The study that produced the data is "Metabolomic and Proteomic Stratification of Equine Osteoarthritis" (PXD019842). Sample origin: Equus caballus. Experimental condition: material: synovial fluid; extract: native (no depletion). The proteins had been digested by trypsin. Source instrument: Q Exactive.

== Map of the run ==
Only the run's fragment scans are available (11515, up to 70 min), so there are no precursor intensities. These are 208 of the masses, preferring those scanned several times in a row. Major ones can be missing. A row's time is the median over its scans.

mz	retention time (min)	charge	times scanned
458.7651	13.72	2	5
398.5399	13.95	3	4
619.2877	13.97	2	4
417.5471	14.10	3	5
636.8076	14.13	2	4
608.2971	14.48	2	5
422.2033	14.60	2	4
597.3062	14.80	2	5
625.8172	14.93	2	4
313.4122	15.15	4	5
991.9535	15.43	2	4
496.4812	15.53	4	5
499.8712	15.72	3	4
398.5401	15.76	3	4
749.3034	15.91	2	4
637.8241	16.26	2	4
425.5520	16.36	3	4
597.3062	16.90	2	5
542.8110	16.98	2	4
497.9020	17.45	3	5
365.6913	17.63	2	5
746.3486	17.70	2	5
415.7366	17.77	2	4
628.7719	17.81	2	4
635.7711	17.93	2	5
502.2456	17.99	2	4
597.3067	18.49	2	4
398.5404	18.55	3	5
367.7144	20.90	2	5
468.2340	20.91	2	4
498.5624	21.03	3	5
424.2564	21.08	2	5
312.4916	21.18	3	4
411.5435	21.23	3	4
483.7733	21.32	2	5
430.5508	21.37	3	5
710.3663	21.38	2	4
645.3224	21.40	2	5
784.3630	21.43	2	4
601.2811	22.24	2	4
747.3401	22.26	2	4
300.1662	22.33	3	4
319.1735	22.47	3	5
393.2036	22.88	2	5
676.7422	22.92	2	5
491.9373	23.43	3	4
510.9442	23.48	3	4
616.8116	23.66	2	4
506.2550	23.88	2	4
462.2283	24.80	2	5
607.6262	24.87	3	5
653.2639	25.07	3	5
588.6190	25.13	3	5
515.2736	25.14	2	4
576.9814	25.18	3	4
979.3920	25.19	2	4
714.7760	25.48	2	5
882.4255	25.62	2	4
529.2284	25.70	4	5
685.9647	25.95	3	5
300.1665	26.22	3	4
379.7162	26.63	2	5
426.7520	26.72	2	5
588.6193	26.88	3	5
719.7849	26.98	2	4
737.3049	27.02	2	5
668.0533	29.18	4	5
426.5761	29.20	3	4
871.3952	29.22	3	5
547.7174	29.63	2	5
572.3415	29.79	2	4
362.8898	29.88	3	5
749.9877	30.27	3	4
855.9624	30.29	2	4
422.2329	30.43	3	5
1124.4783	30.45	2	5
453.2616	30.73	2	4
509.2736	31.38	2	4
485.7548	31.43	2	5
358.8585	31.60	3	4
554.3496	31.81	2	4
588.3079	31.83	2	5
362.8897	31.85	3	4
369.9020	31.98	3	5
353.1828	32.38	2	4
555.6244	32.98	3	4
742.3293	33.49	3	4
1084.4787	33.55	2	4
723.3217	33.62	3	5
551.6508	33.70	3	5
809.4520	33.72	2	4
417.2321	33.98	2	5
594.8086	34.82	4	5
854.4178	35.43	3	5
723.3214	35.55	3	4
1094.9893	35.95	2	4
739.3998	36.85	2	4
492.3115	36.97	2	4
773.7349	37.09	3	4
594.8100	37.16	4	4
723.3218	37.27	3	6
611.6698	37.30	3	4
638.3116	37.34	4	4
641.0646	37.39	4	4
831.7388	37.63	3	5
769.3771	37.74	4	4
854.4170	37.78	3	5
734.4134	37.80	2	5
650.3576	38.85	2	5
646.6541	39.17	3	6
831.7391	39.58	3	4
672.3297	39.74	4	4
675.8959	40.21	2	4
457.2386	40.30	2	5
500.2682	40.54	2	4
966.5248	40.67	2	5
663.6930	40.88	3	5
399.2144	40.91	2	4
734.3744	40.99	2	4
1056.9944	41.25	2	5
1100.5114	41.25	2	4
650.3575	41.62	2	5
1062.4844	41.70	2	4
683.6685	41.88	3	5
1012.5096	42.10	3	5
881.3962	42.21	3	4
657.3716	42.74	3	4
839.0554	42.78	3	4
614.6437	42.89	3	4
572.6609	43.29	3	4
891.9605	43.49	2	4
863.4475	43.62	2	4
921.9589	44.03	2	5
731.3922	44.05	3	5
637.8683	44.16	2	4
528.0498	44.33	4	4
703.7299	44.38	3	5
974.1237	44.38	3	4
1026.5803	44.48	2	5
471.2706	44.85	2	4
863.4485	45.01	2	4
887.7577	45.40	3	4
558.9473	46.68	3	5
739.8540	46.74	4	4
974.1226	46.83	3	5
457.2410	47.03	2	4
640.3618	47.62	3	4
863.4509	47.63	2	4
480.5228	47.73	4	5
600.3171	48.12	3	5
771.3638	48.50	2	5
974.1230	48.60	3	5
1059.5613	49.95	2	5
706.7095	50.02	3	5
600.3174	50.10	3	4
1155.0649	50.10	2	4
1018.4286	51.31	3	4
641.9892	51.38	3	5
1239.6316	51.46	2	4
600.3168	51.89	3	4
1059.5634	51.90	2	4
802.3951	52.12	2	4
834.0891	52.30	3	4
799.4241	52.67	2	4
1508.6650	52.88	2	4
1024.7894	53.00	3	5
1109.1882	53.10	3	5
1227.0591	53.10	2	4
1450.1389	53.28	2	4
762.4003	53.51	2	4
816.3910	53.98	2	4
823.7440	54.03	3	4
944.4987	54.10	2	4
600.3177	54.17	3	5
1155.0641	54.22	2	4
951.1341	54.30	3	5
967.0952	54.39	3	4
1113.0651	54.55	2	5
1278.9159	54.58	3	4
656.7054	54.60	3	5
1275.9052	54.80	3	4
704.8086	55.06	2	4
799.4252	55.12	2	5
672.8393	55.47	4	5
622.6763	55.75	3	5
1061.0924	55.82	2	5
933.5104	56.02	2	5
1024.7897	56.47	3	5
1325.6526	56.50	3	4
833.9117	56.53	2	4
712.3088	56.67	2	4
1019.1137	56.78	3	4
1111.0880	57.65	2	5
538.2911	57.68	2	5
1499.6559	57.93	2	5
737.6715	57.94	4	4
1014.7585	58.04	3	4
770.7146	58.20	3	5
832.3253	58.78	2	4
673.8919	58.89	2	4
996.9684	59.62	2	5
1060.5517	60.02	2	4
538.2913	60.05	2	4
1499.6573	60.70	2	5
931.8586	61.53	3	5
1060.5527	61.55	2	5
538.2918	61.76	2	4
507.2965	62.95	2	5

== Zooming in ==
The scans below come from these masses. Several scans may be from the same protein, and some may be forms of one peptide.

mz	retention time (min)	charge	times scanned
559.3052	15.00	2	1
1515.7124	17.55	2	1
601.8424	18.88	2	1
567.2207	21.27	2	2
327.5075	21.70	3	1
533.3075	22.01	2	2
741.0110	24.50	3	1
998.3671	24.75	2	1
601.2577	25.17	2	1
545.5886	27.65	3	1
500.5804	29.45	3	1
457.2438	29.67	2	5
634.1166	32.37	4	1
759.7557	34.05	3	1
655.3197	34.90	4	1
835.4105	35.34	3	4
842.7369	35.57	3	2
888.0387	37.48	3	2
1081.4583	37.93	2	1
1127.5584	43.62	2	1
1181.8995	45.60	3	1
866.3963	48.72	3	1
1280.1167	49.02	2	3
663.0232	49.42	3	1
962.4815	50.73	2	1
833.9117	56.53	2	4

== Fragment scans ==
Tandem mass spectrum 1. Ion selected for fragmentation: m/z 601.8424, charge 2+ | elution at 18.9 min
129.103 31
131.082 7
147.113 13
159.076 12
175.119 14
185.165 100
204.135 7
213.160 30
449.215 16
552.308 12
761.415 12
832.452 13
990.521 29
Peak assignments: y1 147.113; y6 761.415; y7 832.452; y9 990.521; y10++ 552.308; b2 213.160; y1-H2O 129.103; a2 185.165; int. SA-CO 131.082; int. SA 159.076
Putative peptide: VLSAADK(cam)TNVK (50%); VLSAAD(cam)KTNVK (20%)
The doubt is over which residue is modified.

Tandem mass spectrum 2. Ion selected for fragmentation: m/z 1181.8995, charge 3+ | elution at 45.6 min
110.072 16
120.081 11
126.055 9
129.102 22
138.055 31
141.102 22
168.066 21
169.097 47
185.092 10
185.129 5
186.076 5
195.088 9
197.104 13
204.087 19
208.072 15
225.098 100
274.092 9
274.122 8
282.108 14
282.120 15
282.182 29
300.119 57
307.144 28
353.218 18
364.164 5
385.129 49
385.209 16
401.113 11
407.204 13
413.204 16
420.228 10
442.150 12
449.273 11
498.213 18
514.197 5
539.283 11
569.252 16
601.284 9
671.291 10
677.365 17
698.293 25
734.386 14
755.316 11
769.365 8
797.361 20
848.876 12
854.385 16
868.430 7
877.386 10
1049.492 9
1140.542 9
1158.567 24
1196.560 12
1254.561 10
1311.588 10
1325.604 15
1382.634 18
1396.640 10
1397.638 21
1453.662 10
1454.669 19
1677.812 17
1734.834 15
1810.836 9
Peak assignments: y2 307.144; y3 420.228; y5 734.386; y8 1049.492; y9 1196.560; y10 1311.588; y11 1382.634; y12 1453.662; y15 1734.834; b2 225.098; b3 385.129; b4 498.213; b5 569.252; b6 698.293; b7 797.361; b12 1397.638; b15++ 848.876; y1-H2O 129.102; b26-H2O++ 1396.640; a2 197.104; a7 769.365; int. PSD-H2O 282.108; int. LPA 282.182; int. PSD 300.119; int. PALA 353.218; int. DLPS 413.204; int. PALAAD 539.283; imm(H) 110.072; imm(F) 120.081
Putative peptide: SHC(cam)IAEVKEDDLPSDLPALAADFAEDK(cam)EIC(cam)K (25%); SHC(cam)IAEVKEDDLPSDLPALAADFAE(cam)DKEIC(cam)K (20%); SHC(cam)IAEVKEDDLPSDLPALAADFAEDKE(cam)IC(cam)K (15%); SHC(cam)IAEVKEDDLPSDLPALAADFAED(cam)KEIC(cam)K (10%)
The doubt is over which residue is modified.

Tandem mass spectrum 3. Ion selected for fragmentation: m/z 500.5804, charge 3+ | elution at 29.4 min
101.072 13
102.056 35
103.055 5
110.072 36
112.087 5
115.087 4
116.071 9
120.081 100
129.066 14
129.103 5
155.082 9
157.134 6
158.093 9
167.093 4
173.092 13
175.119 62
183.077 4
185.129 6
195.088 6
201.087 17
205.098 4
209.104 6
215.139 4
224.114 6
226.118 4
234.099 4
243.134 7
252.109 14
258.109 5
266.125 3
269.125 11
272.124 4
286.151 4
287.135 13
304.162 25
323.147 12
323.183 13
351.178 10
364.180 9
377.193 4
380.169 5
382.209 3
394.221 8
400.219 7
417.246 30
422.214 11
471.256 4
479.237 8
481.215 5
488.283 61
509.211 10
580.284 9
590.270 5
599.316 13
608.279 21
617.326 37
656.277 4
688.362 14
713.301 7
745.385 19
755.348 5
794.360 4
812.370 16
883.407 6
Peak assignments: y1 175.119; y2 304.162; y3 417.246; y4 488.283; y5 617.326; y6 688.362; y7 745.385; b4 351.178; b5 422.214; b6 479.237; b7 608.279; b8 755.348; b9 812.370; b10 883.407; y1-NH3 158.093; y2-H2O 286.151; y2-NH3 287.135; y3-NH3 400.219; y4-NH3 471.256; y5-H2O 599.316; b7-H2O 590.270; b9-H2O 794.360; a2 129.103; a4 323.183; a5 394.221; a7 580.284; int. AG-CO 101.072; int. AG 129.066; int. AL-CO 157.134; int. GH-CO 167.093; int. AE-CO 173.092; int. AE-H2O 183.077; int. AL 185.129; int. GH 195.088; int. AE 201.087; int. FG 205.098; int. HA 209.104; int. LE-CO 215.139; int. LE 243.134; int. GGH 252.109; int. AGE 258.109; int. GHA 266.125; int. AEA 272.124; int. GGHA 323.147; imm(E) 102.056; imm(H) 110.072; imm(R-NH3) 112.087; imm(F) 120.081
Putative peptide: VGGHAGEFGAEALER (99%)

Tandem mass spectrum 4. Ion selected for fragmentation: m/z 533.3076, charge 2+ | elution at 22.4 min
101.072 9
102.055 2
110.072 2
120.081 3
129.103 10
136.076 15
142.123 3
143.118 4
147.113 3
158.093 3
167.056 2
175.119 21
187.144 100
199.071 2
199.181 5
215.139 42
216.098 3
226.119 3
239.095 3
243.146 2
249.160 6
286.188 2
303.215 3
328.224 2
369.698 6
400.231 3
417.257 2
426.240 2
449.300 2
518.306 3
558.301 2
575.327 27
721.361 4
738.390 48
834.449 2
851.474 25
Peak assignments: y1 175.119; y2 303.215; y3 417.257; y4 518.306; y5 575.327; y6 738.390; y6++ 369.698; y7 851.474; y7++ 426.240; b2 215.139; b3 328.224; y1-NH3 158.093; y2-NH3 286.188; y3-NH3 400.231; y5-NH3 558.301; y6-NH3 721.361; y7-NH3 834.449; a2 187.144; int. TN 216.098; int. NK 243.146; imm(Y) 136.076
Putative peptide: TLIYGTNKR (90%); TLIYASNKR (5%)
More than one peptide fits the precursor and some of the fragments.

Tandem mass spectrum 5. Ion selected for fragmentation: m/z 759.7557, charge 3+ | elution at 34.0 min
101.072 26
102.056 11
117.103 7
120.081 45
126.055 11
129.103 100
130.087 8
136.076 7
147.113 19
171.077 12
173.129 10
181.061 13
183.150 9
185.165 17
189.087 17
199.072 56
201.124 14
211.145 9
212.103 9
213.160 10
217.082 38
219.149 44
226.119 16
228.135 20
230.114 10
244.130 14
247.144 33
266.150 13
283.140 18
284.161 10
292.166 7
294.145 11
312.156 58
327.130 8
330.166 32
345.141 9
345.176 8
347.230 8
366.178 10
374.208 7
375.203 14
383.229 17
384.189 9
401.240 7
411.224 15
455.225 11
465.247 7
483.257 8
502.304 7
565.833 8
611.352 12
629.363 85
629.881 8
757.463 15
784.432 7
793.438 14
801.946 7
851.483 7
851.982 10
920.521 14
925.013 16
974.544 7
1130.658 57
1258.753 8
Peak assignments: y1 147.113; y3 347.230; y6 629.363; y7 757.463; y8 920.521; y10 1130.658; y10++ 565.833; y11 1258.753; y11++ 629.881; y14++ 801.946; y15++ 851.483; y16++ 925.013; y17++ 974.544; b2 217.082; b3 330.166; y1-H2O 129.103; y1-NH3 130.087; y6-H2O 611.352; y14-NH3++ 793.438; b2-H2O 199.072; b3-H2O 312.156; b4-H2O 411.224; a1 102.056; a2 189.087; int. SL-CO 173.129; int. PI-CO 183.150; int. LV-CO 185.165; int. SL 201.124; int. PI 211.145; int. QT-H2O 212.103; int. LV 213.160; int. VF-CO 219.149; int. VQ 228.135; int. QT 230.114; int. DK 244.130; int. VF 247.144; int. PGQ 283.140; int. YK 292.166; int. QTD-H2O 327.130; int. QTD 345.141; int. TDK 345.176; int. PIY 374.208; int. FVQ 375.203; int. PGQT 384.189; int. PGQTV 483.257; int. KPIY 502.304; imm(Q) 101.072; imm(F) 120.081; imm(Y) 136.076; y15++ M+1 851.982
Putative peptide: ESLVFVQTDKPIYKPGQTVK (99%)

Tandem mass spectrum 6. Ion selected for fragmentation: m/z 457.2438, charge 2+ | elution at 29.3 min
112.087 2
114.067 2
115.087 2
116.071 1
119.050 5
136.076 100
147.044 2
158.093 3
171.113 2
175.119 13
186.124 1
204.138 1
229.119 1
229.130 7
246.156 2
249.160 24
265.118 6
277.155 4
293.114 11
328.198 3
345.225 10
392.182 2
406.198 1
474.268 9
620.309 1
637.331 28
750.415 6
Peak assignments: y1 175.119; y2 246.156; y3 345.225; y4 474.268; y5 637.331; y6 750.415; b2 277.155; y1-NH3 158.093; y2-NH3 229.130; y3-NH3 328.198; y5-NH3 620.309; a2 249.160; int. VA 171.113; int. EV 229.119; int. YE-CO 265.118; int. YE 293.114; int. YEV 392.182; int. LYE 406.198; imm(R-NH3) 112.087; imm(Y) 136.076
Putative peptide: YLYEVAR (99%)

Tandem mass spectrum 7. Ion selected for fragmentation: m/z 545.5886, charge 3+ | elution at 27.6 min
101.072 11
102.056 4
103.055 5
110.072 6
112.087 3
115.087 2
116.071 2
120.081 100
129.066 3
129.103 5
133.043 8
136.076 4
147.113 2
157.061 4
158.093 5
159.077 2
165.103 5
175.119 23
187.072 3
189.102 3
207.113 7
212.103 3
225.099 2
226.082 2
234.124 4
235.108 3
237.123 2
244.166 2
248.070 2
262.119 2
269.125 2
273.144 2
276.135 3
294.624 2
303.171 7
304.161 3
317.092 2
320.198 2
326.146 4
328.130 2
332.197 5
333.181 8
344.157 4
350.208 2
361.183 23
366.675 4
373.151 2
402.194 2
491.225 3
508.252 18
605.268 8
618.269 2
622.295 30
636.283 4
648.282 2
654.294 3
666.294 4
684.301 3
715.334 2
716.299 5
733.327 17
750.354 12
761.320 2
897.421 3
Peak assignments: y1 175.119; y2 304.161; y3 361.183; y4 508.252; y5 622.295; y6 750.354; y7 897.421; y1-NH3 158.093; y3-NH3 344.157; y4-NH3 491.225; y5-NH3 605.268; y6-NH3 733.327; y6-H2O++ 366.675; int. GE-CO 159.077; int. GE 187.072; int. SF-CO 207.113; int. NF-CO 234.124; int. SF 235.108; int. C(cam)S 248.070; int. NF 262.119; int. FQ 276.135; imm(Q) 101.072; imm(E) 102.056; imm(R-NH3) 112.087; imm(F) 120.081; imm(C(cam)) 133.043
Putative peptide: LK(hex)C(cam)SSFQNFGER (90%)

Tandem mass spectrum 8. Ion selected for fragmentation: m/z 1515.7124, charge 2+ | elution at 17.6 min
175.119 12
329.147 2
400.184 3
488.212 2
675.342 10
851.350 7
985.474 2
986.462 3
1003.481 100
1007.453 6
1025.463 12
Peak assignments: y1 175.119; b8 1003.481; b8-H2O 985.474; b8-NH3 986.462
Putative peptide: VHM(ox)KC(cam)FLAFTQAKTFHEASEDC(cam)ISR with an M+1 precursor (50%); VH(ox)MKC(cam)FLAFTQAKTFHEASEDC(cam)ISR with an M+1 precursor (5%)
The doubt is over which residue is modified.

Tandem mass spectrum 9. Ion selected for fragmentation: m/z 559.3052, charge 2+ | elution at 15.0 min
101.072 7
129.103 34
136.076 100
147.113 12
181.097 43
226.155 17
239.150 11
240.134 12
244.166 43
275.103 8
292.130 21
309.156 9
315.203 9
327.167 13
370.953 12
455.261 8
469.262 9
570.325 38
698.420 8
Peak assignments: y1 147.113; y2 244.166; y3 315.203; y6 570.325; y7 698.420; b2 292.130; y1-H2O 129.103; y2-H2O 226.155; y5-H2O 455.261; y9-NH3++ 469.262; b2-NH3 275.103; int. PGTA 327.167; imm(Q) 101.072; imm(Y) 136.076
Putative peptide: YQQKPGTAPK (99%)

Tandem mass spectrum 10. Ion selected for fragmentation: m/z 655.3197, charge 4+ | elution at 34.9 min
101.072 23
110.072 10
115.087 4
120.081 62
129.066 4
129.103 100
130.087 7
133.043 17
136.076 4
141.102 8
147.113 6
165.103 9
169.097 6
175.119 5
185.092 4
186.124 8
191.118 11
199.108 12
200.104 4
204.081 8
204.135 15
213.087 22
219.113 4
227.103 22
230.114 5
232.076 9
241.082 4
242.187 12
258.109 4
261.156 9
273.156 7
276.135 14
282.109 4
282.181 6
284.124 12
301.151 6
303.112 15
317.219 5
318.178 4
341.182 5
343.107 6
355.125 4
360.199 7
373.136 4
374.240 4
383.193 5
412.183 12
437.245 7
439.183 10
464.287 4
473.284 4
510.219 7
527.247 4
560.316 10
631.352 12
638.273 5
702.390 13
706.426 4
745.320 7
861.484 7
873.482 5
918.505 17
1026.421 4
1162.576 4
Peak assignments: y1 147.113; y2 204.135; y3 317.219; y4 464.287; b2 242.187; y1-H2O 129.103; y1-NH3 130.087; y2-H2O 186.124; int. PDA 284.124; int. C(cam)AA 303.112; int. QED-H2O 355.125; int. QED 373.136; int. PDAQ 412.183; int. PEPD 439.183; int. PEPDA 510.219; imm(Q) 101.072; imm(F) 120.081; imm(C(cam)) 133.043
Putative peptide: LKPEPDAQC(cam)AAFQEDPDK(glut)FLGK (40%)

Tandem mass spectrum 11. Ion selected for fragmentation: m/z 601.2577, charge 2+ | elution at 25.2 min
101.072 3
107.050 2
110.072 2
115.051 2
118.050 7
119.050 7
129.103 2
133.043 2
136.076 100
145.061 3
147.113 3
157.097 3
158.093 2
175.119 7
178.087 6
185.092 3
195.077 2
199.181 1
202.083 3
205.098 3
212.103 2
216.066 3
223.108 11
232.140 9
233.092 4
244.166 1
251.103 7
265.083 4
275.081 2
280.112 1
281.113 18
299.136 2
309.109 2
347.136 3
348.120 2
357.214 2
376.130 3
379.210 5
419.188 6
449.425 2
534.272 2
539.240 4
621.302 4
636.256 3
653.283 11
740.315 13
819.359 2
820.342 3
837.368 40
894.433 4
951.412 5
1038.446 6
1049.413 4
Peak assignments: y1 175.119; y2 232.140; y3 379.210; y4 539.240; y5 653.283; y6 740.315; y7 837.368; y7++ 419.188; y8 951.412; y9 1038.446; b2 251.103; y1-NH3 158.093; y5-NH3 636.256; y7-H2O 819.359; y7-NH3 820.342; b2-H2O 233.092; b3-H2O 347.136; b3-NH3 348.120; a2 223.108; int. PS-CO 157.097; int. PS 185.092; int. SN 202.083; int. FG 205.098; int. NP 212.103; int. NC(cam) 275.081; int. SNP 299.136; imm(C(cam)) 133.043; imm(Y) 136.076
Putative peptide: YSNPSNC(cam)FGR (99%)

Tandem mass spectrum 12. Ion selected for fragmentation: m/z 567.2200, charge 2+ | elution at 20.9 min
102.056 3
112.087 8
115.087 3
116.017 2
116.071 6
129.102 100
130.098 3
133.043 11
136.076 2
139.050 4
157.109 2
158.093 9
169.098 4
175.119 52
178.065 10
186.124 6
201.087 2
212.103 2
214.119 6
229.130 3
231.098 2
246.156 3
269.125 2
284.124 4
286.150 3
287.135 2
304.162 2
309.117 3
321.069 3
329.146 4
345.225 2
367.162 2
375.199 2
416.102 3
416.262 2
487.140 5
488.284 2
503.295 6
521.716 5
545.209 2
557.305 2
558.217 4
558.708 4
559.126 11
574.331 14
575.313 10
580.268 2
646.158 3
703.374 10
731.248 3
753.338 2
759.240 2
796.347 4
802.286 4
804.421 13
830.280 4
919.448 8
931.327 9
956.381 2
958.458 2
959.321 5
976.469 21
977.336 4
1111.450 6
Peak assignments: y1 175.119; y2 304.162; y3 375.199; y4 488.284; y5 575.313; b2 321.069; b4 559.126; b5 646.158; b6 759.240; b7 830.280; b8 959.321; y1-H2O 157.109; y1-NH3 158.093; y2-H2O 286.150; y2-NH3 287.135; y5-H2O 557.305; y7-NH3 796.347; y8-NH3 956.381; a1 133.043; a6 731.248; a7 802.286; a8 931.327; precursor-H2O++ 558.217; precursor-NH3++ 558.708; imm(E) 102.056; imm(R-NH3) 112.087
Putative peptide: C(cam)C(cam)TDSLAER + a sodium ion in place of a proton (+21.982 Da) (site open) (90%)

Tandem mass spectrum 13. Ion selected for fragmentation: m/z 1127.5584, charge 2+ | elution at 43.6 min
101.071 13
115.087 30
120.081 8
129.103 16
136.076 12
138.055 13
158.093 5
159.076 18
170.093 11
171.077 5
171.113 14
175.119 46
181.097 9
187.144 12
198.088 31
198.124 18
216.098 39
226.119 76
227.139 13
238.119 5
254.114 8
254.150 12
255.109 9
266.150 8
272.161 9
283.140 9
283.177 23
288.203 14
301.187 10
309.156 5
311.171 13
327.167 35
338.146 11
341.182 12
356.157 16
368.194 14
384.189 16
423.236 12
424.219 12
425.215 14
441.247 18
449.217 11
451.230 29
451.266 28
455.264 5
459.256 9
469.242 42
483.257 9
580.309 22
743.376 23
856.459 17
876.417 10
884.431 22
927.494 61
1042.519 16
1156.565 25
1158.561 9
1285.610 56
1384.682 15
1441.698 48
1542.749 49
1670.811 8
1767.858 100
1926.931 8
Peak assignments: y1 175.119; y2 288.203; y3 451.266; y4 580.309; y5 743.376; y6 856.459; y7 927.494; y8 1042.519; y9 1156.565; y10 1285.610; y11 1384.682; y12 1441.698; y13 1542.749; y14 1670.811; y15 1767.858; y15++ 884.431; b3 216.098; y1-NH3 158.093; b3-H2O 198.088; b4-H2O 311.171; b5-H2O 368.194; b6-H2O 469.242; int. GT 159.076; int. LG 171.113; int. PQ-CO 198.124; int. PQ 226.119; int. GTL-H2O 254.150; int. GTL 272.161; int. TPQ-H2O 309.156; int. TPQ 327.167; int. GTPQ 384.189; int. PQTGV 483.257; imm(Q) 101.071; imm(Y) 136.076
Putative peptide: GGTLGTPQTGVENDALYEYLR (99%)

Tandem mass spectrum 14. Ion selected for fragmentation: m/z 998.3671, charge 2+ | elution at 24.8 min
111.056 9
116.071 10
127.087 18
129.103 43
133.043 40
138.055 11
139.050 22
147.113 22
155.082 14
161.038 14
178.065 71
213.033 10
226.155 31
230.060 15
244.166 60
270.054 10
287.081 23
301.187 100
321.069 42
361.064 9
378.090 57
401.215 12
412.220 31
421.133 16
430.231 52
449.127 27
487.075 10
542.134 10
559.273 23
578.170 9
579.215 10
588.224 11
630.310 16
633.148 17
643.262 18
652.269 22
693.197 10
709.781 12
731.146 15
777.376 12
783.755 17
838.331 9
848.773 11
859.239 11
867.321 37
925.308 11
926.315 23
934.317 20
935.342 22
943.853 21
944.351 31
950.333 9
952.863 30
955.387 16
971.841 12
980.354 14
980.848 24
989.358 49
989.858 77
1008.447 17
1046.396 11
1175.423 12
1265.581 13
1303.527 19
Peak assignments: y1 147.113; y2 244.166; y3 301.187; y4 430.231; y5 559.273; y6 630.310; y7 777.376; y9 1008.447; y10++ 588.224; y11 1303.527; y11++ 652.269; y12++ 709.781; y15++ 838.331; b2 321.069; b3 378.090; b4 449.127; b5 578.170; b6 693.197; b13++ 783.755; b16++ 925.308; y1-H2O 129.103; y2-H2O 226.155; y4-H2O 412.220; y10-H2O++ 579.215; y11-H2O++ 643.262; a1 133.043; a4 421.133; precursor-H2O++ 989.358; precursor-NH3++ 989.858; int. GP-CO 127.087; int. GP 155.082
Putative peptide: C(cam)C(cam)GAEDKEAC(cam)FAEEGPK with a calcium ion in place of two protons (+37.947 Da); the site is not settled (90%)

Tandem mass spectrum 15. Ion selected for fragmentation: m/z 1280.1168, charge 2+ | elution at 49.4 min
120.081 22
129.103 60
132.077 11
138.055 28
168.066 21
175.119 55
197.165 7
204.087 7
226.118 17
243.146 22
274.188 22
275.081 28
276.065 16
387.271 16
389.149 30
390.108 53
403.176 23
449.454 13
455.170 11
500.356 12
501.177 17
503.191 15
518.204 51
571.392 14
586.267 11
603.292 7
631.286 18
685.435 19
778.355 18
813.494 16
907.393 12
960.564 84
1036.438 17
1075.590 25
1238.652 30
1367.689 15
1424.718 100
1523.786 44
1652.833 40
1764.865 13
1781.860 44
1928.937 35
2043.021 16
Peak assignments: y1 175.119; y2 274.188; y3 387.271; y4 500.356; y5 571.392; y6 685.435; y7 813.494; y8 960.564; y9 1075.590; y10 1238.652; y11 1367.689; y12 1424.718; y13 1523.786; y14 1652.833; y15 1781.860; y16 1928.937; b2 243.146; b3 403.176; b4 518.204; b5 631.286; b6 778.355; b7 907.393; b8 1036.438; b2-NH3 226.118; b4-NH3 501.177; a5 603.292; int. NC(cam) 275.081; int. C(cam)D 276.065; int. C(cam)DL 389.149; int. NC(cam)D 390.108; int. NC(cam)DL 503.191; imm(F) 120.081
Putative peptide: KNC(cam)DLFEEVGEYDFQNALIVR (99%)

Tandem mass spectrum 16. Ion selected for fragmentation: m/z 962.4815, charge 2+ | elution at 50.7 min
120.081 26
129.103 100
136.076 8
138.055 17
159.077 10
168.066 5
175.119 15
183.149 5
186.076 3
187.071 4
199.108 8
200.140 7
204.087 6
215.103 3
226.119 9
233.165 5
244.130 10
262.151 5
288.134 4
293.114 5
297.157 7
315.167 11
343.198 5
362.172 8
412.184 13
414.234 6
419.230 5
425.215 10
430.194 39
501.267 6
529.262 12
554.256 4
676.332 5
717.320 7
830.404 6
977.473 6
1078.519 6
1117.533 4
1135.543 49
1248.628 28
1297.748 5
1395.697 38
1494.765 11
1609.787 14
Peak assignments: y1 175.119; y2 262.151; y3 425.215; y4 554.256; y5 717.320; y6 830.404; y7 977.473; y8 1078.519; y9 1135.543; y10 1248.628; y11 1395.697; y12 1494.765; y13 1609.787; b2 187.071; b3 315.167; b4 430.194; b5 529.262; b6 676.332; y9-H2O 1117.533; b3-H2O 297.157; b4-H2O 412.184; a2 159.077; a5 501.267; int. AK 200.140; int. DV 215.103; int. KD 244.130; int. YE 293.114; int. KDV 343.198; int. DVF 362.172; int. AKDV 414.234; int. FLGT 419.230; imm(F) 120.081; imm(Y) 136.076
Putative peptide: DAKDVFLGTFLYEYSR (99%)

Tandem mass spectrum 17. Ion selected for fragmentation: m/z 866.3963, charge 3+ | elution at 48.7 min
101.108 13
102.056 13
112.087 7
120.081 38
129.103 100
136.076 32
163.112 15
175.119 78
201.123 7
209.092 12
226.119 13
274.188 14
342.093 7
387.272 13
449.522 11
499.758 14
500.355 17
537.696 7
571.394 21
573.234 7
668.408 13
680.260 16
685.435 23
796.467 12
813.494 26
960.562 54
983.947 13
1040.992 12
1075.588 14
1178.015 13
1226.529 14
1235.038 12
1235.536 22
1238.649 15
Relative to scan 15, the neutral mass is about 37.95 Da heavier. Shared peaks include that scan's y3, y4, y5, y6, y7, y8, y9 and y10.
Peak assignments: y1 175.119; y2 274.188; y3 387.272; y4 500.355; y5 571.394; y6 685.435; y7 813.494; y8 960.562; y9 1075.588; y10 1238.649; y16++ 983.947; y19++ 1178.015; y20++ 1235.038; b8++ 537.696; b11++ 680.260; y6-NH3 668.408; y7-NH3 796.467; y20-NH3++ 1226.529; b2-NH3 226.119; a1 101.108; imm(E) 102.056; imm(R-NH3) 112.087; imm(F) 120.081; imm(Y) 136.076; y20++ M+1 1235.536
Putative peptide: KNC(cam)DLFEEVGEYDFQNALIVR + a calcium ion in place of two protons (+37.947 Da) (site open) (90%)

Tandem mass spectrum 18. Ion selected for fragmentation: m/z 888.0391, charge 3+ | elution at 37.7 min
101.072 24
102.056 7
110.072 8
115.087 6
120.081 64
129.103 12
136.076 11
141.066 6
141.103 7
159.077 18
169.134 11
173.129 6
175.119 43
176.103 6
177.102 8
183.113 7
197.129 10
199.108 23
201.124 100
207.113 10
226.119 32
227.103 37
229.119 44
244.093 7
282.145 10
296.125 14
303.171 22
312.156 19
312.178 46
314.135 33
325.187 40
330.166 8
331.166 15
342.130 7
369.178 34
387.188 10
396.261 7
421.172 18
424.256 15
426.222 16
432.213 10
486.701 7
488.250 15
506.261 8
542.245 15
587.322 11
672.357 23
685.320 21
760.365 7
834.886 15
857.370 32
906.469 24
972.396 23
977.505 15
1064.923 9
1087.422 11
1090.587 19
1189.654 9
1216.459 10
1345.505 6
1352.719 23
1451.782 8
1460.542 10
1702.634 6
Peak assignments: y1 175.119; y2 312.178; y3 426.222; y5 685.320; y7 857.370; y8 972.396; y8++ 486.701; y9 1087.422; y10 1216.459; y11 1345.505; y12 1460.542; y14 1702.634; y18++ 1064.923; b2 229.119; b3 330.166; b4 387.188; b3-H2O 312.156; b4-H2O 369.178; a2 201.124; int. TG-H2O 141.066; int. TG 159.077; int. PE-CO 199.108; int. PE 227.103; int. QN(deam) 244.093; int. PES-H2O 296.125; int. PES 314.135; imm(Q) 101.072; imm(E) 102.056; imm(H) 110.072; imm(F) 120.081
Putative peptide: DLTGFPESLNQN(deam)EEDDGDC(cam)VNHR (85%); DLTGFPESLN(deam)QNEEDDGDC(cam)VNHR (10%)
The doubt is over which residue is modified.

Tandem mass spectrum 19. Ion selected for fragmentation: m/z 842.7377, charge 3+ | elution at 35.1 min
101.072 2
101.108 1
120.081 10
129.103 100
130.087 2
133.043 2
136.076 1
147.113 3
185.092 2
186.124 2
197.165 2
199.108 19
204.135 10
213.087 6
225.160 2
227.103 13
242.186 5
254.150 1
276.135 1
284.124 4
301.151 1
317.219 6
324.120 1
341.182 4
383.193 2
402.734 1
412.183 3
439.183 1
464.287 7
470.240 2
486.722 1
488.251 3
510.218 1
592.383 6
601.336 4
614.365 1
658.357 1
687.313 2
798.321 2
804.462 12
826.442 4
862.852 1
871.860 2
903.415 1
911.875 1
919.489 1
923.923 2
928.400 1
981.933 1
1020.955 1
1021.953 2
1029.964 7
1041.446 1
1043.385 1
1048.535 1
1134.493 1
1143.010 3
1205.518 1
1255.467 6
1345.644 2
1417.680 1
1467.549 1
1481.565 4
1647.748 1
Peak assignments: y1 147.113; y2 204.135; y3 317.219; y4 464.287; y5 592.383; y7 804.462; y7++ 402.734; y8 919.489; y11 1345.644; y14 1647.748; y16++ 923.923; y18++ 1029.964; y20++ 1143.010; b2 242.186; y1-H2O 129.103; y1-NH3 130.087; y2-H2O 186.124; y18-H2O++ 1020.955; y20-NH3++ 1134.493; b2-NH3 225.160; int. PDA 284.124; int. PDK 341.182; int. PDAQ 412.183; int. PEPD 439.183; int. PDKF 488.251; int. PEPDA 510.218; int. PDKFL 601.336; int. PDKFLG 658.357; imm(Q) 101.072; imm(K) 101.108; imm(F) 120.081; imm(C(cam)) 133.043
Putative peptide: LKPEPDAQC(cam)AAFQEDPDKFLGK with a sodium ion in place of a proton (+21.982 Da); the site is not settled (90%)

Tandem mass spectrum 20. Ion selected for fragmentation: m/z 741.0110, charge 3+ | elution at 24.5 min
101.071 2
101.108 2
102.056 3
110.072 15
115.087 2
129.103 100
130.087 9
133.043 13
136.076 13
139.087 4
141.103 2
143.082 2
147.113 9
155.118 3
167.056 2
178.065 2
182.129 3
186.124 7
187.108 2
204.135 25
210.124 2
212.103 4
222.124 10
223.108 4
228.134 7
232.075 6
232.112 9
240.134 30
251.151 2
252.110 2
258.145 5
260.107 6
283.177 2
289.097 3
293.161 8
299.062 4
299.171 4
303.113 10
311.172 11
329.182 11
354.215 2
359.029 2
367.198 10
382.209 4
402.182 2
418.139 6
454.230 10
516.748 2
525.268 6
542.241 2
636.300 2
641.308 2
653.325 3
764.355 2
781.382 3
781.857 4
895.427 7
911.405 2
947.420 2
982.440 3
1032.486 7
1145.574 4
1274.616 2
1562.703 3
Peak assignments: y1 147.113; y2 204.135; y3 367.198; y4 454.230; y5 525.268; y6 653.325; y7 781.382; y8 895.427; y9 1032.486; y9++ 516.748; y10 1145.574; y11 1274.616; y13 1562.703; y13++ 781.857; y15++ 911.405; y17++ 982.440; b2 258.145; b3 329.182; y1-H2O 129.103; y1-NH3 130.087; y2-H2O 186.124; y2-NH3 187.108; y6-NH3 636.300; y7-NH3 764.355; b2-H2O 240.134; b3-H2O 311.172; b4-H2O 382.209; b5-H2O 542.241; b6-H2O 641.308; a1 102.056; int. AA-CO 115.087; int. AA 143.082; int. AC(cam) 232.075; int. C(cam)V-CO 232.112; int. LH 251.151; int. HN 252.110; int. C(cam)V 260.107; int. C(cam)Q 289.097; int. AAC(cam) 303.113; int. AAC(cam)V 402.182; int. C(cam)QE 418.139; imm(Q) 101.071; imm(K) 101.108; imm(H) 110.072; imm(C(cam)) 133.043; imm(Y) 136.076
Putative peptide: EKAAC(cam)VC(cam)QELHNQQASYGK (99%)

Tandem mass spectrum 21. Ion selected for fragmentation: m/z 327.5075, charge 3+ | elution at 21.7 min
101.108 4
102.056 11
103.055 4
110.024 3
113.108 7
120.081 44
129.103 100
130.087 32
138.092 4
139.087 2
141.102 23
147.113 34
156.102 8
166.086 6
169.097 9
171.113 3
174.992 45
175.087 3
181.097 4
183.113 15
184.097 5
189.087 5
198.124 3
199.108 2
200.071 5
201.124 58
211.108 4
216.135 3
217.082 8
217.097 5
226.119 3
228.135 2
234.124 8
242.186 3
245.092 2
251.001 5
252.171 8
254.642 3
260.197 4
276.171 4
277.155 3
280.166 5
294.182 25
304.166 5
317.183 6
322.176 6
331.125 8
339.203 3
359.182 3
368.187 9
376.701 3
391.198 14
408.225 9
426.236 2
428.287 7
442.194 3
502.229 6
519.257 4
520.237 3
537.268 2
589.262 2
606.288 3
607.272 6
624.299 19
Peak assignments: y1 147.113; y2 294.182; y3 408.225; y4 537.268; y5 624.299; y6++ 376.701; y1-H2O 129.103; y1-NH3 130.087; y2-H2O 276.171; y2-NH3 277.155; y3-NH3 391.198; y4-H2O 519.257; y4-NH3 520.237; y5-H2O 606.288; y5-NH3 607.272; y6-NH3++ 368.187; b2-H2O 211.108; b3-H2O 339.203; b4-H2O 426.236; a2 201.124; int. SE-CO 189.087; int. KS-H2O 198.124; int. KS 216.135; int. SE 217.082; int. LK 242.186; int. SEN 331.125; imm(K) 101.108; imm(E) 102.056; imm(F) 120.081
Putative peptide: DLKSENFK (99%)

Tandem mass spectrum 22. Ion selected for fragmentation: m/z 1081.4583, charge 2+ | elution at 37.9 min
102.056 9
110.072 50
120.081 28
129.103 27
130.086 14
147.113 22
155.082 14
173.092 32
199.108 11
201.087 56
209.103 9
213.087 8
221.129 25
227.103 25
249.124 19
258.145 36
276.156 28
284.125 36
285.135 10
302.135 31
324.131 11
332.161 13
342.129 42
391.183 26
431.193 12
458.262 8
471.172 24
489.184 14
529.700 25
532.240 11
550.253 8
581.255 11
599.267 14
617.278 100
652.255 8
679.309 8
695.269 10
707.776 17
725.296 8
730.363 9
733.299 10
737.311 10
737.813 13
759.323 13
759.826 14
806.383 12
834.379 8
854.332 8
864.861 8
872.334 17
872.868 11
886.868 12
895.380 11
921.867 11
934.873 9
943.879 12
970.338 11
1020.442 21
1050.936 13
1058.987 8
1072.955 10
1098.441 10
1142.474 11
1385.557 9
Peak assignments: y1 147.113; y2 276.156; y3 391.183; y5 617.278; y6 730.363; y12++ 733.299; b2 201.087; b3 302.135; b5 550.253; b7 834.379; b9++ 529.700; b16++ 943.879; y1-H2O 129.103; y1-NH3 130.086; y2-H2O 258.145; y5-H2O 599.267; b3-H2O 284.125; b4-H2O 431.193; b5-H2O 532.240; b6-H2O 679.309; b12-H2O++ 707.776; b16-H2O++ 934.873; a2 173.092; a7 806.383; int. PE-CO 199.108; int. HA 209.103; int. TF-CO 221.129; int. PE 227.103; int. TF 249.124; int. FH 285.135; int. PED 342.129; int. PEDE 471.172; imm(E) 102.056; imm(H) 110.072; imm(F) 120.081
Putative peptide: AETFTFHADIC(cam)TLPEDEK plus a calcium ion in place of two protons (+37.947 Da), site not determined (90%)

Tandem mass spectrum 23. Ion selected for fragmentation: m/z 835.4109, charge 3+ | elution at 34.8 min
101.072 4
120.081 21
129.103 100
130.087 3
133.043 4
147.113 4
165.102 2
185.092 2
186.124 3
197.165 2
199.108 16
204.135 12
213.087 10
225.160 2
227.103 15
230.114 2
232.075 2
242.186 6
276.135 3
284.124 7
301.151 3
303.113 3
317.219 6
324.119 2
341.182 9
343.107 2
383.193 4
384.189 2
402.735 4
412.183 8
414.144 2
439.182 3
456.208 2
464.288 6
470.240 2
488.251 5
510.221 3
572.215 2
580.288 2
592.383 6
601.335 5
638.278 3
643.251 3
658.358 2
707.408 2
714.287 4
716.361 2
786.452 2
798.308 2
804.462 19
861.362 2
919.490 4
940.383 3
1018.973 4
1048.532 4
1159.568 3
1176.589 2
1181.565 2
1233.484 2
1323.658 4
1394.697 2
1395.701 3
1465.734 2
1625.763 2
Relative to scan 19, the neutral mass is about 21.98 Da lighter. Recurring here: scan 19's y1, y2, y3, y4, y5, y7, y7++ and y8. Shifted by that mass, divided by the ion's charge: scan 19's y11 to 1323.658, y14 to 1625.763, y18++ to 1018.973.
Peak assignments: y1 147.113; y2 204.135; y3 317.219; y4 464.288; y5 592.383; y6 707.408; y7 804.462; y7++ 402.735; y8 919.490; y9 1048.532; y10 1176.589; y11 1323.658; y12 1394.697; y13 1465.734; y14 1625.763; y18++ 1018.973; b2 242.186; b11 1181.565; y1-H2O 129.103; y1-NH3 130.087; y2-H2O 186.124; y7-H2O 786.452; y10-NH3 1159.568; y10-NH3++ 580.288; b2-NH3 225.160; int. PDA 284.124; int. C(cam)AA 303.113; int. PDK 341.182; int. PDAQ 412.183; int. PEPD 439.182; int. DPDK 456.208; int. PDKF 488.251; int. PEPDA 510.221; int. PDAQC(cam) 572.215; int. PDKFL 601.335; int. PEPDAQ 638.278; int. PDAQC(cam)A 643.251; int. PDKFLG 658.358; imm(Q) 101.072; imm(F) 120.081; imm(C(cam)) 133.043; y12 M+1 1395.701
Putative peptide: LKPEPDAQC(cam)AAFQEDPDKFLGK (99%)

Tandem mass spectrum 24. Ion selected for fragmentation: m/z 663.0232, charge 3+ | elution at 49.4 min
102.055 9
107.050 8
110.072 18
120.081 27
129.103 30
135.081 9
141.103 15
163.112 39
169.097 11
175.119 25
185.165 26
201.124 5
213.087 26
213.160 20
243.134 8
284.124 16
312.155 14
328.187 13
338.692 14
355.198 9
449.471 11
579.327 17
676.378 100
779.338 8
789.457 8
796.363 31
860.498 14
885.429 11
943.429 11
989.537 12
Peak assignments: y1 175.119; y5 579.327; y6 676.378; y6++ 338.692; y7 789.457; y8 860.498; y9 989.537; b2 213.160; b3 328.187; b8 885.429; a2 185.165; int. LS 201.124; int. LE 243.134; int. LPSG 355.198; imm(E) 102.055; imm(F) 120.081
Putative peptide: VLDLSDNQLEALPSGFLR (99%)

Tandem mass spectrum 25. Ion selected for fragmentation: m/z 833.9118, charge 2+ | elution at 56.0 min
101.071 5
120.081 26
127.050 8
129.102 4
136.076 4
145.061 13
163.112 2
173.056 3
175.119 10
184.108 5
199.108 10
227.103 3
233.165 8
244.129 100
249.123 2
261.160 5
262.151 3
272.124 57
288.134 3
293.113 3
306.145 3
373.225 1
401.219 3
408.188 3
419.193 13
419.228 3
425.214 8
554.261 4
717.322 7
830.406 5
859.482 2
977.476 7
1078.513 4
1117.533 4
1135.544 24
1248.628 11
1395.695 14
Against scan 16, this peptide measures about 257.14 Da lighter. Shared peaks include scan 16's y4, y5, y6, y7, y8, y9, y10 and y11. Shifted by that mass: that scan's b4 to 173.056 (b1 here), b5 to 272.124 (b2 here), b6 to 419.193 (b3 here).
Peak assignments: y1 175.119; y2 262.151; y3 425.214; y4 554.261; y5 717.322; y6 830.406; y7 977.476; y8 1078.513; y9 1135.544; y10 1248.628; y11 1395.695; b1 173.056; b2 272.124; b3 419.193; y3-NH3 408.188; y9-H2O 1117.533; a1 145.061; a2 244.129; int. FL-CO 233.165; int. TF 249.123; int. FL 261.160; int. GTF-H2O 288.134; int. YE 293.113; int. GTF 306.145; int. FLGT 419.228; imm(F) 120.081; imm(Y) 136.076
Putative peptide: (cam)-DVFLGTFLYEYSR (80%); D(cam)VFLGTFLYEYSR (10%)
The doubt is over which residue is modified.

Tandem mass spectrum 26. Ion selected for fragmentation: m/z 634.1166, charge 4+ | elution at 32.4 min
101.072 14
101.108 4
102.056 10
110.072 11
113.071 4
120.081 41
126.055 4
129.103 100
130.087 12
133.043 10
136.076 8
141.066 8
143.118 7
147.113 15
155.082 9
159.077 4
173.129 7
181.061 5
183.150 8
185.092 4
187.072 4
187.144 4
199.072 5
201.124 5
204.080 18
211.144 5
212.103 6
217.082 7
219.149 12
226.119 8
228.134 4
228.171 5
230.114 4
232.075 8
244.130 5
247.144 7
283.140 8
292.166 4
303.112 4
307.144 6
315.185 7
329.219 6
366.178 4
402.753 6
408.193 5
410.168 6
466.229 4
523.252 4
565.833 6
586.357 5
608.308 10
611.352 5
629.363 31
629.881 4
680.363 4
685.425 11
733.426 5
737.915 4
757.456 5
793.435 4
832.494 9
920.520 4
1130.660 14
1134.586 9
Relative to scan 5, the neutral mass is about 256.19 Da heavier. Shared peaks include that scan's y1, y6, y7, y8, y10, y10++ and y11++. Moved by the same mass: scan 5's b3 to 586.357 (b5 here).
Peak assignments: y1 147.113; y6 629.363; y6++ 315.185; y7 757.456; y8 920.520; y10 1130.660; y10++ 565.833; y11++ 629.881; y13++ 737.915; b2++ 129.103; b5 586.357; b6 685.425; b7 832.494; y1-NH3 130.087; y2-H2O 228.171; y3-H2O 329.219; y6-H2O 611.352; y14-NH3++ 793.435; b4-H2O++ 228.134; a1 101.108; int. PG 155.082; int. SL-CO 173.129; int. PI-CO 183.150; int. ES-H2O 199.072; int. SL 201.124; int. PI 211.144; int. QT-H2O 212.103; int. ES 217.082; int. VF-CO 219.149; int. QT 230.114; int. DK 244.130; int. VF 247.144; int. PGQ 283.140; int. YK 292.166; imm(Q) 101.072; imm(E) 102.056; imm(F) 120.081; imm(Y) 136.076
Putative peptide: KKESLVFVQTDKPIYKPGQTVK (99%)

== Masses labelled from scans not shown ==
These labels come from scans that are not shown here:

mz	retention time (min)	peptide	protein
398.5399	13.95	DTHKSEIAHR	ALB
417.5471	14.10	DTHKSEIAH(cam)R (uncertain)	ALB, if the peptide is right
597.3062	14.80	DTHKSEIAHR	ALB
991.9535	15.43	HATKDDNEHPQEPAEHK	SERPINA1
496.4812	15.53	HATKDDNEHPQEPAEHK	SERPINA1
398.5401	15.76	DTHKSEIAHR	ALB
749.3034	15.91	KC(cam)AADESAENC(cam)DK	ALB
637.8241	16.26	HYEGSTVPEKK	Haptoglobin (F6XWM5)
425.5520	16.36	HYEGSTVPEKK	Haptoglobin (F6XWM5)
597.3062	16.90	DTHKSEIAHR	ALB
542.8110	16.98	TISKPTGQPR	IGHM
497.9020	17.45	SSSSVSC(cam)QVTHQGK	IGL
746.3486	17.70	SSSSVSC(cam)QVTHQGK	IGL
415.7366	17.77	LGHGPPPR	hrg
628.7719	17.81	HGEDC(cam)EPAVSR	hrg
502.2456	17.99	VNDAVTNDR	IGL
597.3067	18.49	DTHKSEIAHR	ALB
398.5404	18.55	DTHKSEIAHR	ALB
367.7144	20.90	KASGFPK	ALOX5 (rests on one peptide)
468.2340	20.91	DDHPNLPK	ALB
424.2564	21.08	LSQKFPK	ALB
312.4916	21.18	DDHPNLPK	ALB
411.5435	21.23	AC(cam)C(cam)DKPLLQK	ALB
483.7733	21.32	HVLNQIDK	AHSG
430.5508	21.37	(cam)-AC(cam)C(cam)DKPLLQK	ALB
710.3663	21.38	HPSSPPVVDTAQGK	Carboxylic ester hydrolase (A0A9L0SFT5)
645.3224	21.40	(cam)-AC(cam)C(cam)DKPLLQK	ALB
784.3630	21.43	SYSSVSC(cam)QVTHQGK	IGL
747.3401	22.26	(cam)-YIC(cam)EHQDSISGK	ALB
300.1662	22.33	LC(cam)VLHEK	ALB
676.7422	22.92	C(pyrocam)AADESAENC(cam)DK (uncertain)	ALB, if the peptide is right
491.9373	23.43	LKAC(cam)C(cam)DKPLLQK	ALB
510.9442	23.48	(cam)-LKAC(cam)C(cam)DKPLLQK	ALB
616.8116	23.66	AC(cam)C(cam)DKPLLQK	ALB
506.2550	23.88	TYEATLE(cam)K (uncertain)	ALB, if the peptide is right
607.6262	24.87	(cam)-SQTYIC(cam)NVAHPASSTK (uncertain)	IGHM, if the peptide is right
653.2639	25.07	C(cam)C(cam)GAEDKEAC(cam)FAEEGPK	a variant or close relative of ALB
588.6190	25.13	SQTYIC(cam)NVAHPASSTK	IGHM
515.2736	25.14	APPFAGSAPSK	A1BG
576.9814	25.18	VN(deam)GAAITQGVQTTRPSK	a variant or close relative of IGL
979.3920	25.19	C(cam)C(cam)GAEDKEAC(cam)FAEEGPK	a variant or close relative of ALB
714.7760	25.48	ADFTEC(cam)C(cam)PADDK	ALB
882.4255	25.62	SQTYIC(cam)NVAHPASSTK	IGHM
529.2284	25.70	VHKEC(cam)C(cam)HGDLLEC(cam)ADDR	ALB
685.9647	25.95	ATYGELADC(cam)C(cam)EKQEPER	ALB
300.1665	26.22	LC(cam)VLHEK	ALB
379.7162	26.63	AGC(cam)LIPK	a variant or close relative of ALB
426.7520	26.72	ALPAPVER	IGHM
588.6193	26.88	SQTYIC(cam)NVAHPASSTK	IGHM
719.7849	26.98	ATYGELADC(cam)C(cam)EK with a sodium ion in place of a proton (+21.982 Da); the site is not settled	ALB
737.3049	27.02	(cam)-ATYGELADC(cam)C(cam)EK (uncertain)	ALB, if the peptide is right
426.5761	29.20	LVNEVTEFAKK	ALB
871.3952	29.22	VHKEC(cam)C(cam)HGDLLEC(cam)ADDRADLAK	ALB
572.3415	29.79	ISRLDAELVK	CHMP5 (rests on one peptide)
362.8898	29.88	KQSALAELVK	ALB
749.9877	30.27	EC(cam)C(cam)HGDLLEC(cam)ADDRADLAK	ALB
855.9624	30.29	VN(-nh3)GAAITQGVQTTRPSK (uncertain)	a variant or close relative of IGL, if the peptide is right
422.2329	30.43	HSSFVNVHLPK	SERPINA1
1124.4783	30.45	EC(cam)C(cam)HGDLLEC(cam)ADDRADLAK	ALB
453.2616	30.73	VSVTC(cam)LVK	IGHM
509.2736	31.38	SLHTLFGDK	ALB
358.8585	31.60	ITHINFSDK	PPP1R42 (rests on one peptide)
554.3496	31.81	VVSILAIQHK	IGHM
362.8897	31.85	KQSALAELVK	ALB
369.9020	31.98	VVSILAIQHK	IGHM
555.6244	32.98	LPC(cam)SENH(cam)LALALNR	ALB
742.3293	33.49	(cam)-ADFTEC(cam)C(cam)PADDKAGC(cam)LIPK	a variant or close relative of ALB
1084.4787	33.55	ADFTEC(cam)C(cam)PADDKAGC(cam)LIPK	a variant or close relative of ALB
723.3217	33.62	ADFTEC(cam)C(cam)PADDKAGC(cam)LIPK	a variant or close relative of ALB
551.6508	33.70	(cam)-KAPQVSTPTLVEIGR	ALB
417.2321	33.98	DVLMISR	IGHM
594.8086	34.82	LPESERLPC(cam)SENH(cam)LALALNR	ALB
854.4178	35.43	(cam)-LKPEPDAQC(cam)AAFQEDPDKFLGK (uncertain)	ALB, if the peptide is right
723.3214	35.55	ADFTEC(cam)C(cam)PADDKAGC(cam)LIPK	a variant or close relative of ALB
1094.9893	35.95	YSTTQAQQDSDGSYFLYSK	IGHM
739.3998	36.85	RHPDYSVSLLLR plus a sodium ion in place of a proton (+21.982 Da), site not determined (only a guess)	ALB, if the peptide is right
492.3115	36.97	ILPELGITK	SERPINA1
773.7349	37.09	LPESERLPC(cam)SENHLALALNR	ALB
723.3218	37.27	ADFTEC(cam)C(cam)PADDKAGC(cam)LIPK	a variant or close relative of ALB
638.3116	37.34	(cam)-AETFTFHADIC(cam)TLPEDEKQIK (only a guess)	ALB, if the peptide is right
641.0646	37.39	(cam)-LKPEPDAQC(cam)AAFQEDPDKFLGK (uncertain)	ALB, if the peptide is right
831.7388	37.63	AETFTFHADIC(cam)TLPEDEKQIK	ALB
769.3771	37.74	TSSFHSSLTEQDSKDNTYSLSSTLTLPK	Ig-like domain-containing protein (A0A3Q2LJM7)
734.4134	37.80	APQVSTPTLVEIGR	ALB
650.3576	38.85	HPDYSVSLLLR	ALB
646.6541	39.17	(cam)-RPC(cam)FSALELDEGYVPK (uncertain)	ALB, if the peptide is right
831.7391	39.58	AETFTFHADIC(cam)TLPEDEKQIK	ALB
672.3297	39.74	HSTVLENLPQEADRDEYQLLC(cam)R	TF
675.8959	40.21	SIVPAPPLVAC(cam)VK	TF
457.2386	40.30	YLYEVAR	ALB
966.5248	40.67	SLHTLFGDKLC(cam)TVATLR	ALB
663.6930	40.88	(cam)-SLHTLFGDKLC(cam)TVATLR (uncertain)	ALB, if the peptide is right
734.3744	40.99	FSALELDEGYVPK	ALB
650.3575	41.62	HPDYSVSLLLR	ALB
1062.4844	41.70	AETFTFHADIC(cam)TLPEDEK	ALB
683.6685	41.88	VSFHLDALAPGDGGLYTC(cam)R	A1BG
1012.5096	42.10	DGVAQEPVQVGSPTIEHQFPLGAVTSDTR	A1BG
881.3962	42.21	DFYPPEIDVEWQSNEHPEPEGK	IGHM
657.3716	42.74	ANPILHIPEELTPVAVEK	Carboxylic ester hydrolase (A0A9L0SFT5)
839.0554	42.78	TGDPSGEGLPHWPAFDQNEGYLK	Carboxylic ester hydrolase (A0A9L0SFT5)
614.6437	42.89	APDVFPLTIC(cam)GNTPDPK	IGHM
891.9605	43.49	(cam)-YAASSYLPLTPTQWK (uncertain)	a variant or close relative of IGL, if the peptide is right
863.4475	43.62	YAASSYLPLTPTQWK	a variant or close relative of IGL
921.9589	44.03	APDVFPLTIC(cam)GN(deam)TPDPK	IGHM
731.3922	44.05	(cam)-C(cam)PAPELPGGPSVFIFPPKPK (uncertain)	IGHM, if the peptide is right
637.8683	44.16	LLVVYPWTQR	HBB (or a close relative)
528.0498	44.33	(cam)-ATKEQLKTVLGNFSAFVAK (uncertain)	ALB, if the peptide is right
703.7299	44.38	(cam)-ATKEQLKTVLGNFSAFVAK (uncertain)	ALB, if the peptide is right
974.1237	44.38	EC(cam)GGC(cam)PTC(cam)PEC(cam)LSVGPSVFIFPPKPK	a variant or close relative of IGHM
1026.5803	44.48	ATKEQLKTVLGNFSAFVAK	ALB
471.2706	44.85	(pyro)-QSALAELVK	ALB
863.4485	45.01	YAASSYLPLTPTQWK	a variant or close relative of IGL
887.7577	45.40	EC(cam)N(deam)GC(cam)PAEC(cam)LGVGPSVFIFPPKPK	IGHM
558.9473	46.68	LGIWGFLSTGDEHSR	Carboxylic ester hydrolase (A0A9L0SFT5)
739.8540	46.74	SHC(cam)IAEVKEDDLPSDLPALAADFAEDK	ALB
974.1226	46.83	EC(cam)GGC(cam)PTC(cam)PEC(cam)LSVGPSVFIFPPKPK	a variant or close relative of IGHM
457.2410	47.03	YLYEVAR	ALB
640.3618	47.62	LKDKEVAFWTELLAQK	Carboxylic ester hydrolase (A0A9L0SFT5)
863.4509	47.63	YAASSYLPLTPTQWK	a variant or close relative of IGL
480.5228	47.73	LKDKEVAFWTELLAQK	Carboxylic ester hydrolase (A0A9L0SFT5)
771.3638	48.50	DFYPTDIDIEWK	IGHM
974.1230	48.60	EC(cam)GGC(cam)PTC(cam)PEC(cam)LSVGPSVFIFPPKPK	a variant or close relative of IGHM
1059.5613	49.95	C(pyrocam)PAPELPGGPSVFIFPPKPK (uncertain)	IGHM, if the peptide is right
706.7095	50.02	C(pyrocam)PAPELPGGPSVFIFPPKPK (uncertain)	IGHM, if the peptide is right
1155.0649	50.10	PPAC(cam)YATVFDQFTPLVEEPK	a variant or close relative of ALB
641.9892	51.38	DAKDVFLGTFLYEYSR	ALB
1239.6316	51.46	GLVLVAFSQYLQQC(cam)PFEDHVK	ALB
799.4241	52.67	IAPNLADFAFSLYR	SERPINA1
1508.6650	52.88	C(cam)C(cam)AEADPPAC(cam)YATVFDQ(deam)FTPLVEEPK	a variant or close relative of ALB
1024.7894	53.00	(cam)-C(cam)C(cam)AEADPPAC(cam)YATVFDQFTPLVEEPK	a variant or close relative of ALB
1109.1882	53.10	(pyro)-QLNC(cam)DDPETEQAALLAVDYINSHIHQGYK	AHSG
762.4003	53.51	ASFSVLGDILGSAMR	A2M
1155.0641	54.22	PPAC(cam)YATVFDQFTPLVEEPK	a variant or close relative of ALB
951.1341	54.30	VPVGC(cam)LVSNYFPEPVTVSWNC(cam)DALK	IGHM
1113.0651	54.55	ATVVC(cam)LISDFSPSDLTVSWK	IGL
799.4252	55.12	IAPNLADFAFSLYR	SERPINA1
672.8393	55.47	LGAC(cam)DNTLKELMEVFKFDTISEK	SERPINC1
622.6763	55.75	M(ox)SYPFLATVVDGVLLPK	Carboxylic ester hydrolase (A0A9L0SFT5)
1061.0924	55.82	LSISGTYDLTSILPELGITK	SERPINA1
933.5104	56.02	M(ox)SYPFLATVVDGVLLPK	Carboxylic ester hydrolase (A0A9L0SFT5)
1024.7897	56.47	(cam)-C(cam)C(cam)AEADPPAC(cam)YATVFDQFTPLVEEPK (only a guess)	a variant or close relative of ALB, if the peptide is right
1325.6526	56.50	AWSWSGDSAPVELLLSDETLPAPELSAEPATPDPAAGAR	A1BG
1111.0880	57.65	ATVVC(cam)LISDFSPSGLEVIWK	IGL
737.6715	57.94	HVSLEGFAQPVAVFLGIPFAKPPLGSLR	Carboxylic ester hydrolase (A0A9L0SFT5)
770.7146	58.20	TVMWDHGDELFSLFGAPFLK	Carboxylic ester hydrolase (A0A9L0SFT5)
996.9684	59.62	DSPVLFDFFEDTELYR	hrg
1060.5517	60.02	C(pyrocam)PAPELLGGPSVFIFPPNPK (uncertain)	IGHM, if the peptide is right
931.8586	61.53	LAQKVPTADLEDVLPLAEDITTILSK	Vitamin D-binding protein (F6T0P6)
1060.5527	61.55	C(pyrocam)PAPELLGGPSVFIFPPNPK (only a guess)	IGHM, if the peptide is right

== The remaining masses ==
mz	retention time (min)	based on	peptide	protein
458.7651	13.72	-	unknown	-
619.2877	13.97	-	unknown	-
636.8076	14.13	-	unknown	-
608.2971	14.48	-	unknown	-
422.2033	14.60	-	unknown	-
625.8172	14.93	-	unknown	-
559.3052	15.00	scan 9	YQQKPGTAPK	a variant or close relative of IGL
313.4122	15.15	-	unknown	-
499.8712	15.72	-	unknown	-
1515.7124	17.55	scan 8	VHM(ox)KC(cam)FLAFTQAKTFHEASEDC(cam)ISR with an M+1 precursor (uncertain)	CLEC3B, if the peptide is right
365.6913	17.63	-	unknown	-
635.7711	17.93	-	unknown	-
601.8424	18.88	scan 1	VLSAADK(cam)TNVK (uncertain)	HBA (or a close relative), if the peptide is right
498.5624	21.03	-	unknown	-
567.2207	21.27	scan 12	C(cam)C(cam)TDSLAER with a sodium ion in place of a proton (+21.982 Da); the site is not settled	ALB
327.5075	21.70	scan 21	DLKSENFK	TF
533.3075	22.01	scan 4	TLIYGTNKR	a variant or close relative of IGL
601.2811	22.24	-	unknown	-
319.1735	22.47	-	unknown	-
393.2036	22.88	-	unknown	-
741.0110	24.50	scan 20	EKAAC(cam)VC(cam)QELHNQQASYGK	TF
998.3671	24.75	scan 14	C(cam)C(cam)GAEDKEAC(cam)FAEEGPK and a calcium ion in place of two protons (+37.947 Da), position not fixed by the fragments	a variant or close relative of ALB
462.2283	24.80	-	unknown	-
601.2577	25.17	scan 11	YSNPSNC(cam)FGR	A2M
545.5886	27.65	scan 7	LK(hex)C(cam)SSFQNFGER	ALB
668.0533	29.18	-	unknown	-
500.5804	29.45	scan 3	VGGHAGEFGAEALER	a variant or close relative of HBA
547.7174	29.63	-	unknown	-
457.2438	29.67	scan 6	YLYEVAR	ALB
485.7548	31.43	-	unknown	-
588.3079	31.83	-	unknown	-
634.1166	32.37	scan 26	KKESLVFVQTDKPIYKPGQTVK	A2M
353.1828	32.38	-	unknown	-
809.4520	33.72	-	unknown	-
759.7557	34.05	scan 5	ESLVFVQTDKPIYKPGQTVK	A2M
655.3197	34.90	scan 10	LKPEPDAQC(cam)AAFQEDPDK(glut)FLGK (only a guess)	ALB, if the peptide is right
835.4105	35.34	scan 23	LKPEPDAQC(cam)AAFQEDPDKFLGK	ALB
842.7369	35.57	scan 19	LKPEPDAQC(cam)AAFQEDPDKFLGK with a sodium ion in place of a proton (+21.982 Da) (unlocalised)	ALB
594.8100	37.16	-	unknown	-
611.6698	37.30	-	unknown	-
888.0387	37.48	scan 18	DLTGFPESLNQN(deam)EEDDGDC(cam)VNHR (site uncertain)	A2M
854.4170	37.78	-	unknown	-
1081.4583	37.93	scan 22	AETFTFHADIC(cam)TLPEDEK plus a calcium ion in place of two protons (+37.947 Da), site not determined	ALB
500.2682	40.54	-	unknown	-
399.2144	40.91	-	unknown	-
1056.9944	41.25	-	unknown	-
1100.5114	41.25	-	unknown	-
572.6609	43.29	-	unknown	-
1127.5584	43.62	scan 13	GGTLGTPQTGVENDALYEYLR	CLEC3B
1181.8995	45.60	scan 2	SHC(cam)IAEVKEDDLPSDLPALAADFAEDK(cam)EIC(cam)K (only a guess)	ALB, if the peptide is right
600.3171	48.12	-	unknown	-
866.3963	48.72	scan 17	KNC(cam)DLFEEVGEYDFQNALIVR + a calcium ion in place of two protons (+37.947 Da) (site open)	ALB
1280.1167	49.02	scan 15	KNC(cam)DLFEEVGEYDFQNALIVR	ALB
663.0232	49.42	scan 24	VLDLSDNQLEALPSGFLR	LRG1
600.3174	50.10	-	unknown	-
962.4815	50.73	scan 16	DAKDVFLGTFLYEYSR	ALB
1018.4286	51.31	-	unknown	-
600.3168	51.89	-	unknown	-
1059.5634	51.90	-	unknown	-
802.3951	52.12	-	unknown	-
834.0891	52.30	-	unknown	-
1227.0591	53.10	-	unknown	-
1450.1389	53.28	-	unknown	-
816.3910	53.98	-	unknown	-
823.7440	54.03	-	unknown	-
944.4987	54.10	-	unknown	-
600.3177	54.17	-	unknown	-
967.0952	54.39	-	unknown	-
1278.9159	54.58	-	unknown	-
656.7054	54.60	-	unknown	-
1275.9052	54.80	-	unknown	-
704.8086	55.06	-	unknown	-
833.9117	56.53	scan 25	(cam)-DVFLGTFLYEYSR (site uncertain)	ALB
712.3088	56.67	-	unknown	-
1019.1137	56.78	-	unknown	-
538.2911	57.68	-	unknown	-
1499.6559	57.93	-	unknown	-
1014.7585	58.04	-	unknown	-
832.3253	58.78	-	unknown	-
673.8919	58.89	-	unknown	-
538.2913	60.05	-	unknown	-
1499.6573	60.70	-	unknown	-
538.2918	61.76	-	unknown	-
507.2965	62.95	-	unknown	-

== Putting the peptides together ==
- Scans 4 and 9: 2 peptides of Immmunoglobulin lambda light chain variable region (IGL, A0A0A1E6K4) or of its close relatives.
- Scans 5, 11, 18 and 26: 4 peptides of Alpha-2-macroglobulin (A2M, F6RI47). These scans cover residues 124-145, 272-281 and 626-648 of its 1476 residues.
- Scans 6, 7, 12, 14, 15, 16, 17, 19, 22, 23 and 25: 9 peptides of Albumin (ALB, P35747) or of its close relatives. Scans 2 and 10 may belong here too.
- Scans 20 and 21: 2 peptides of Serotransferrin (TF, P27425). These scans cover residues 580-587 and 619-637 of its 706 residues.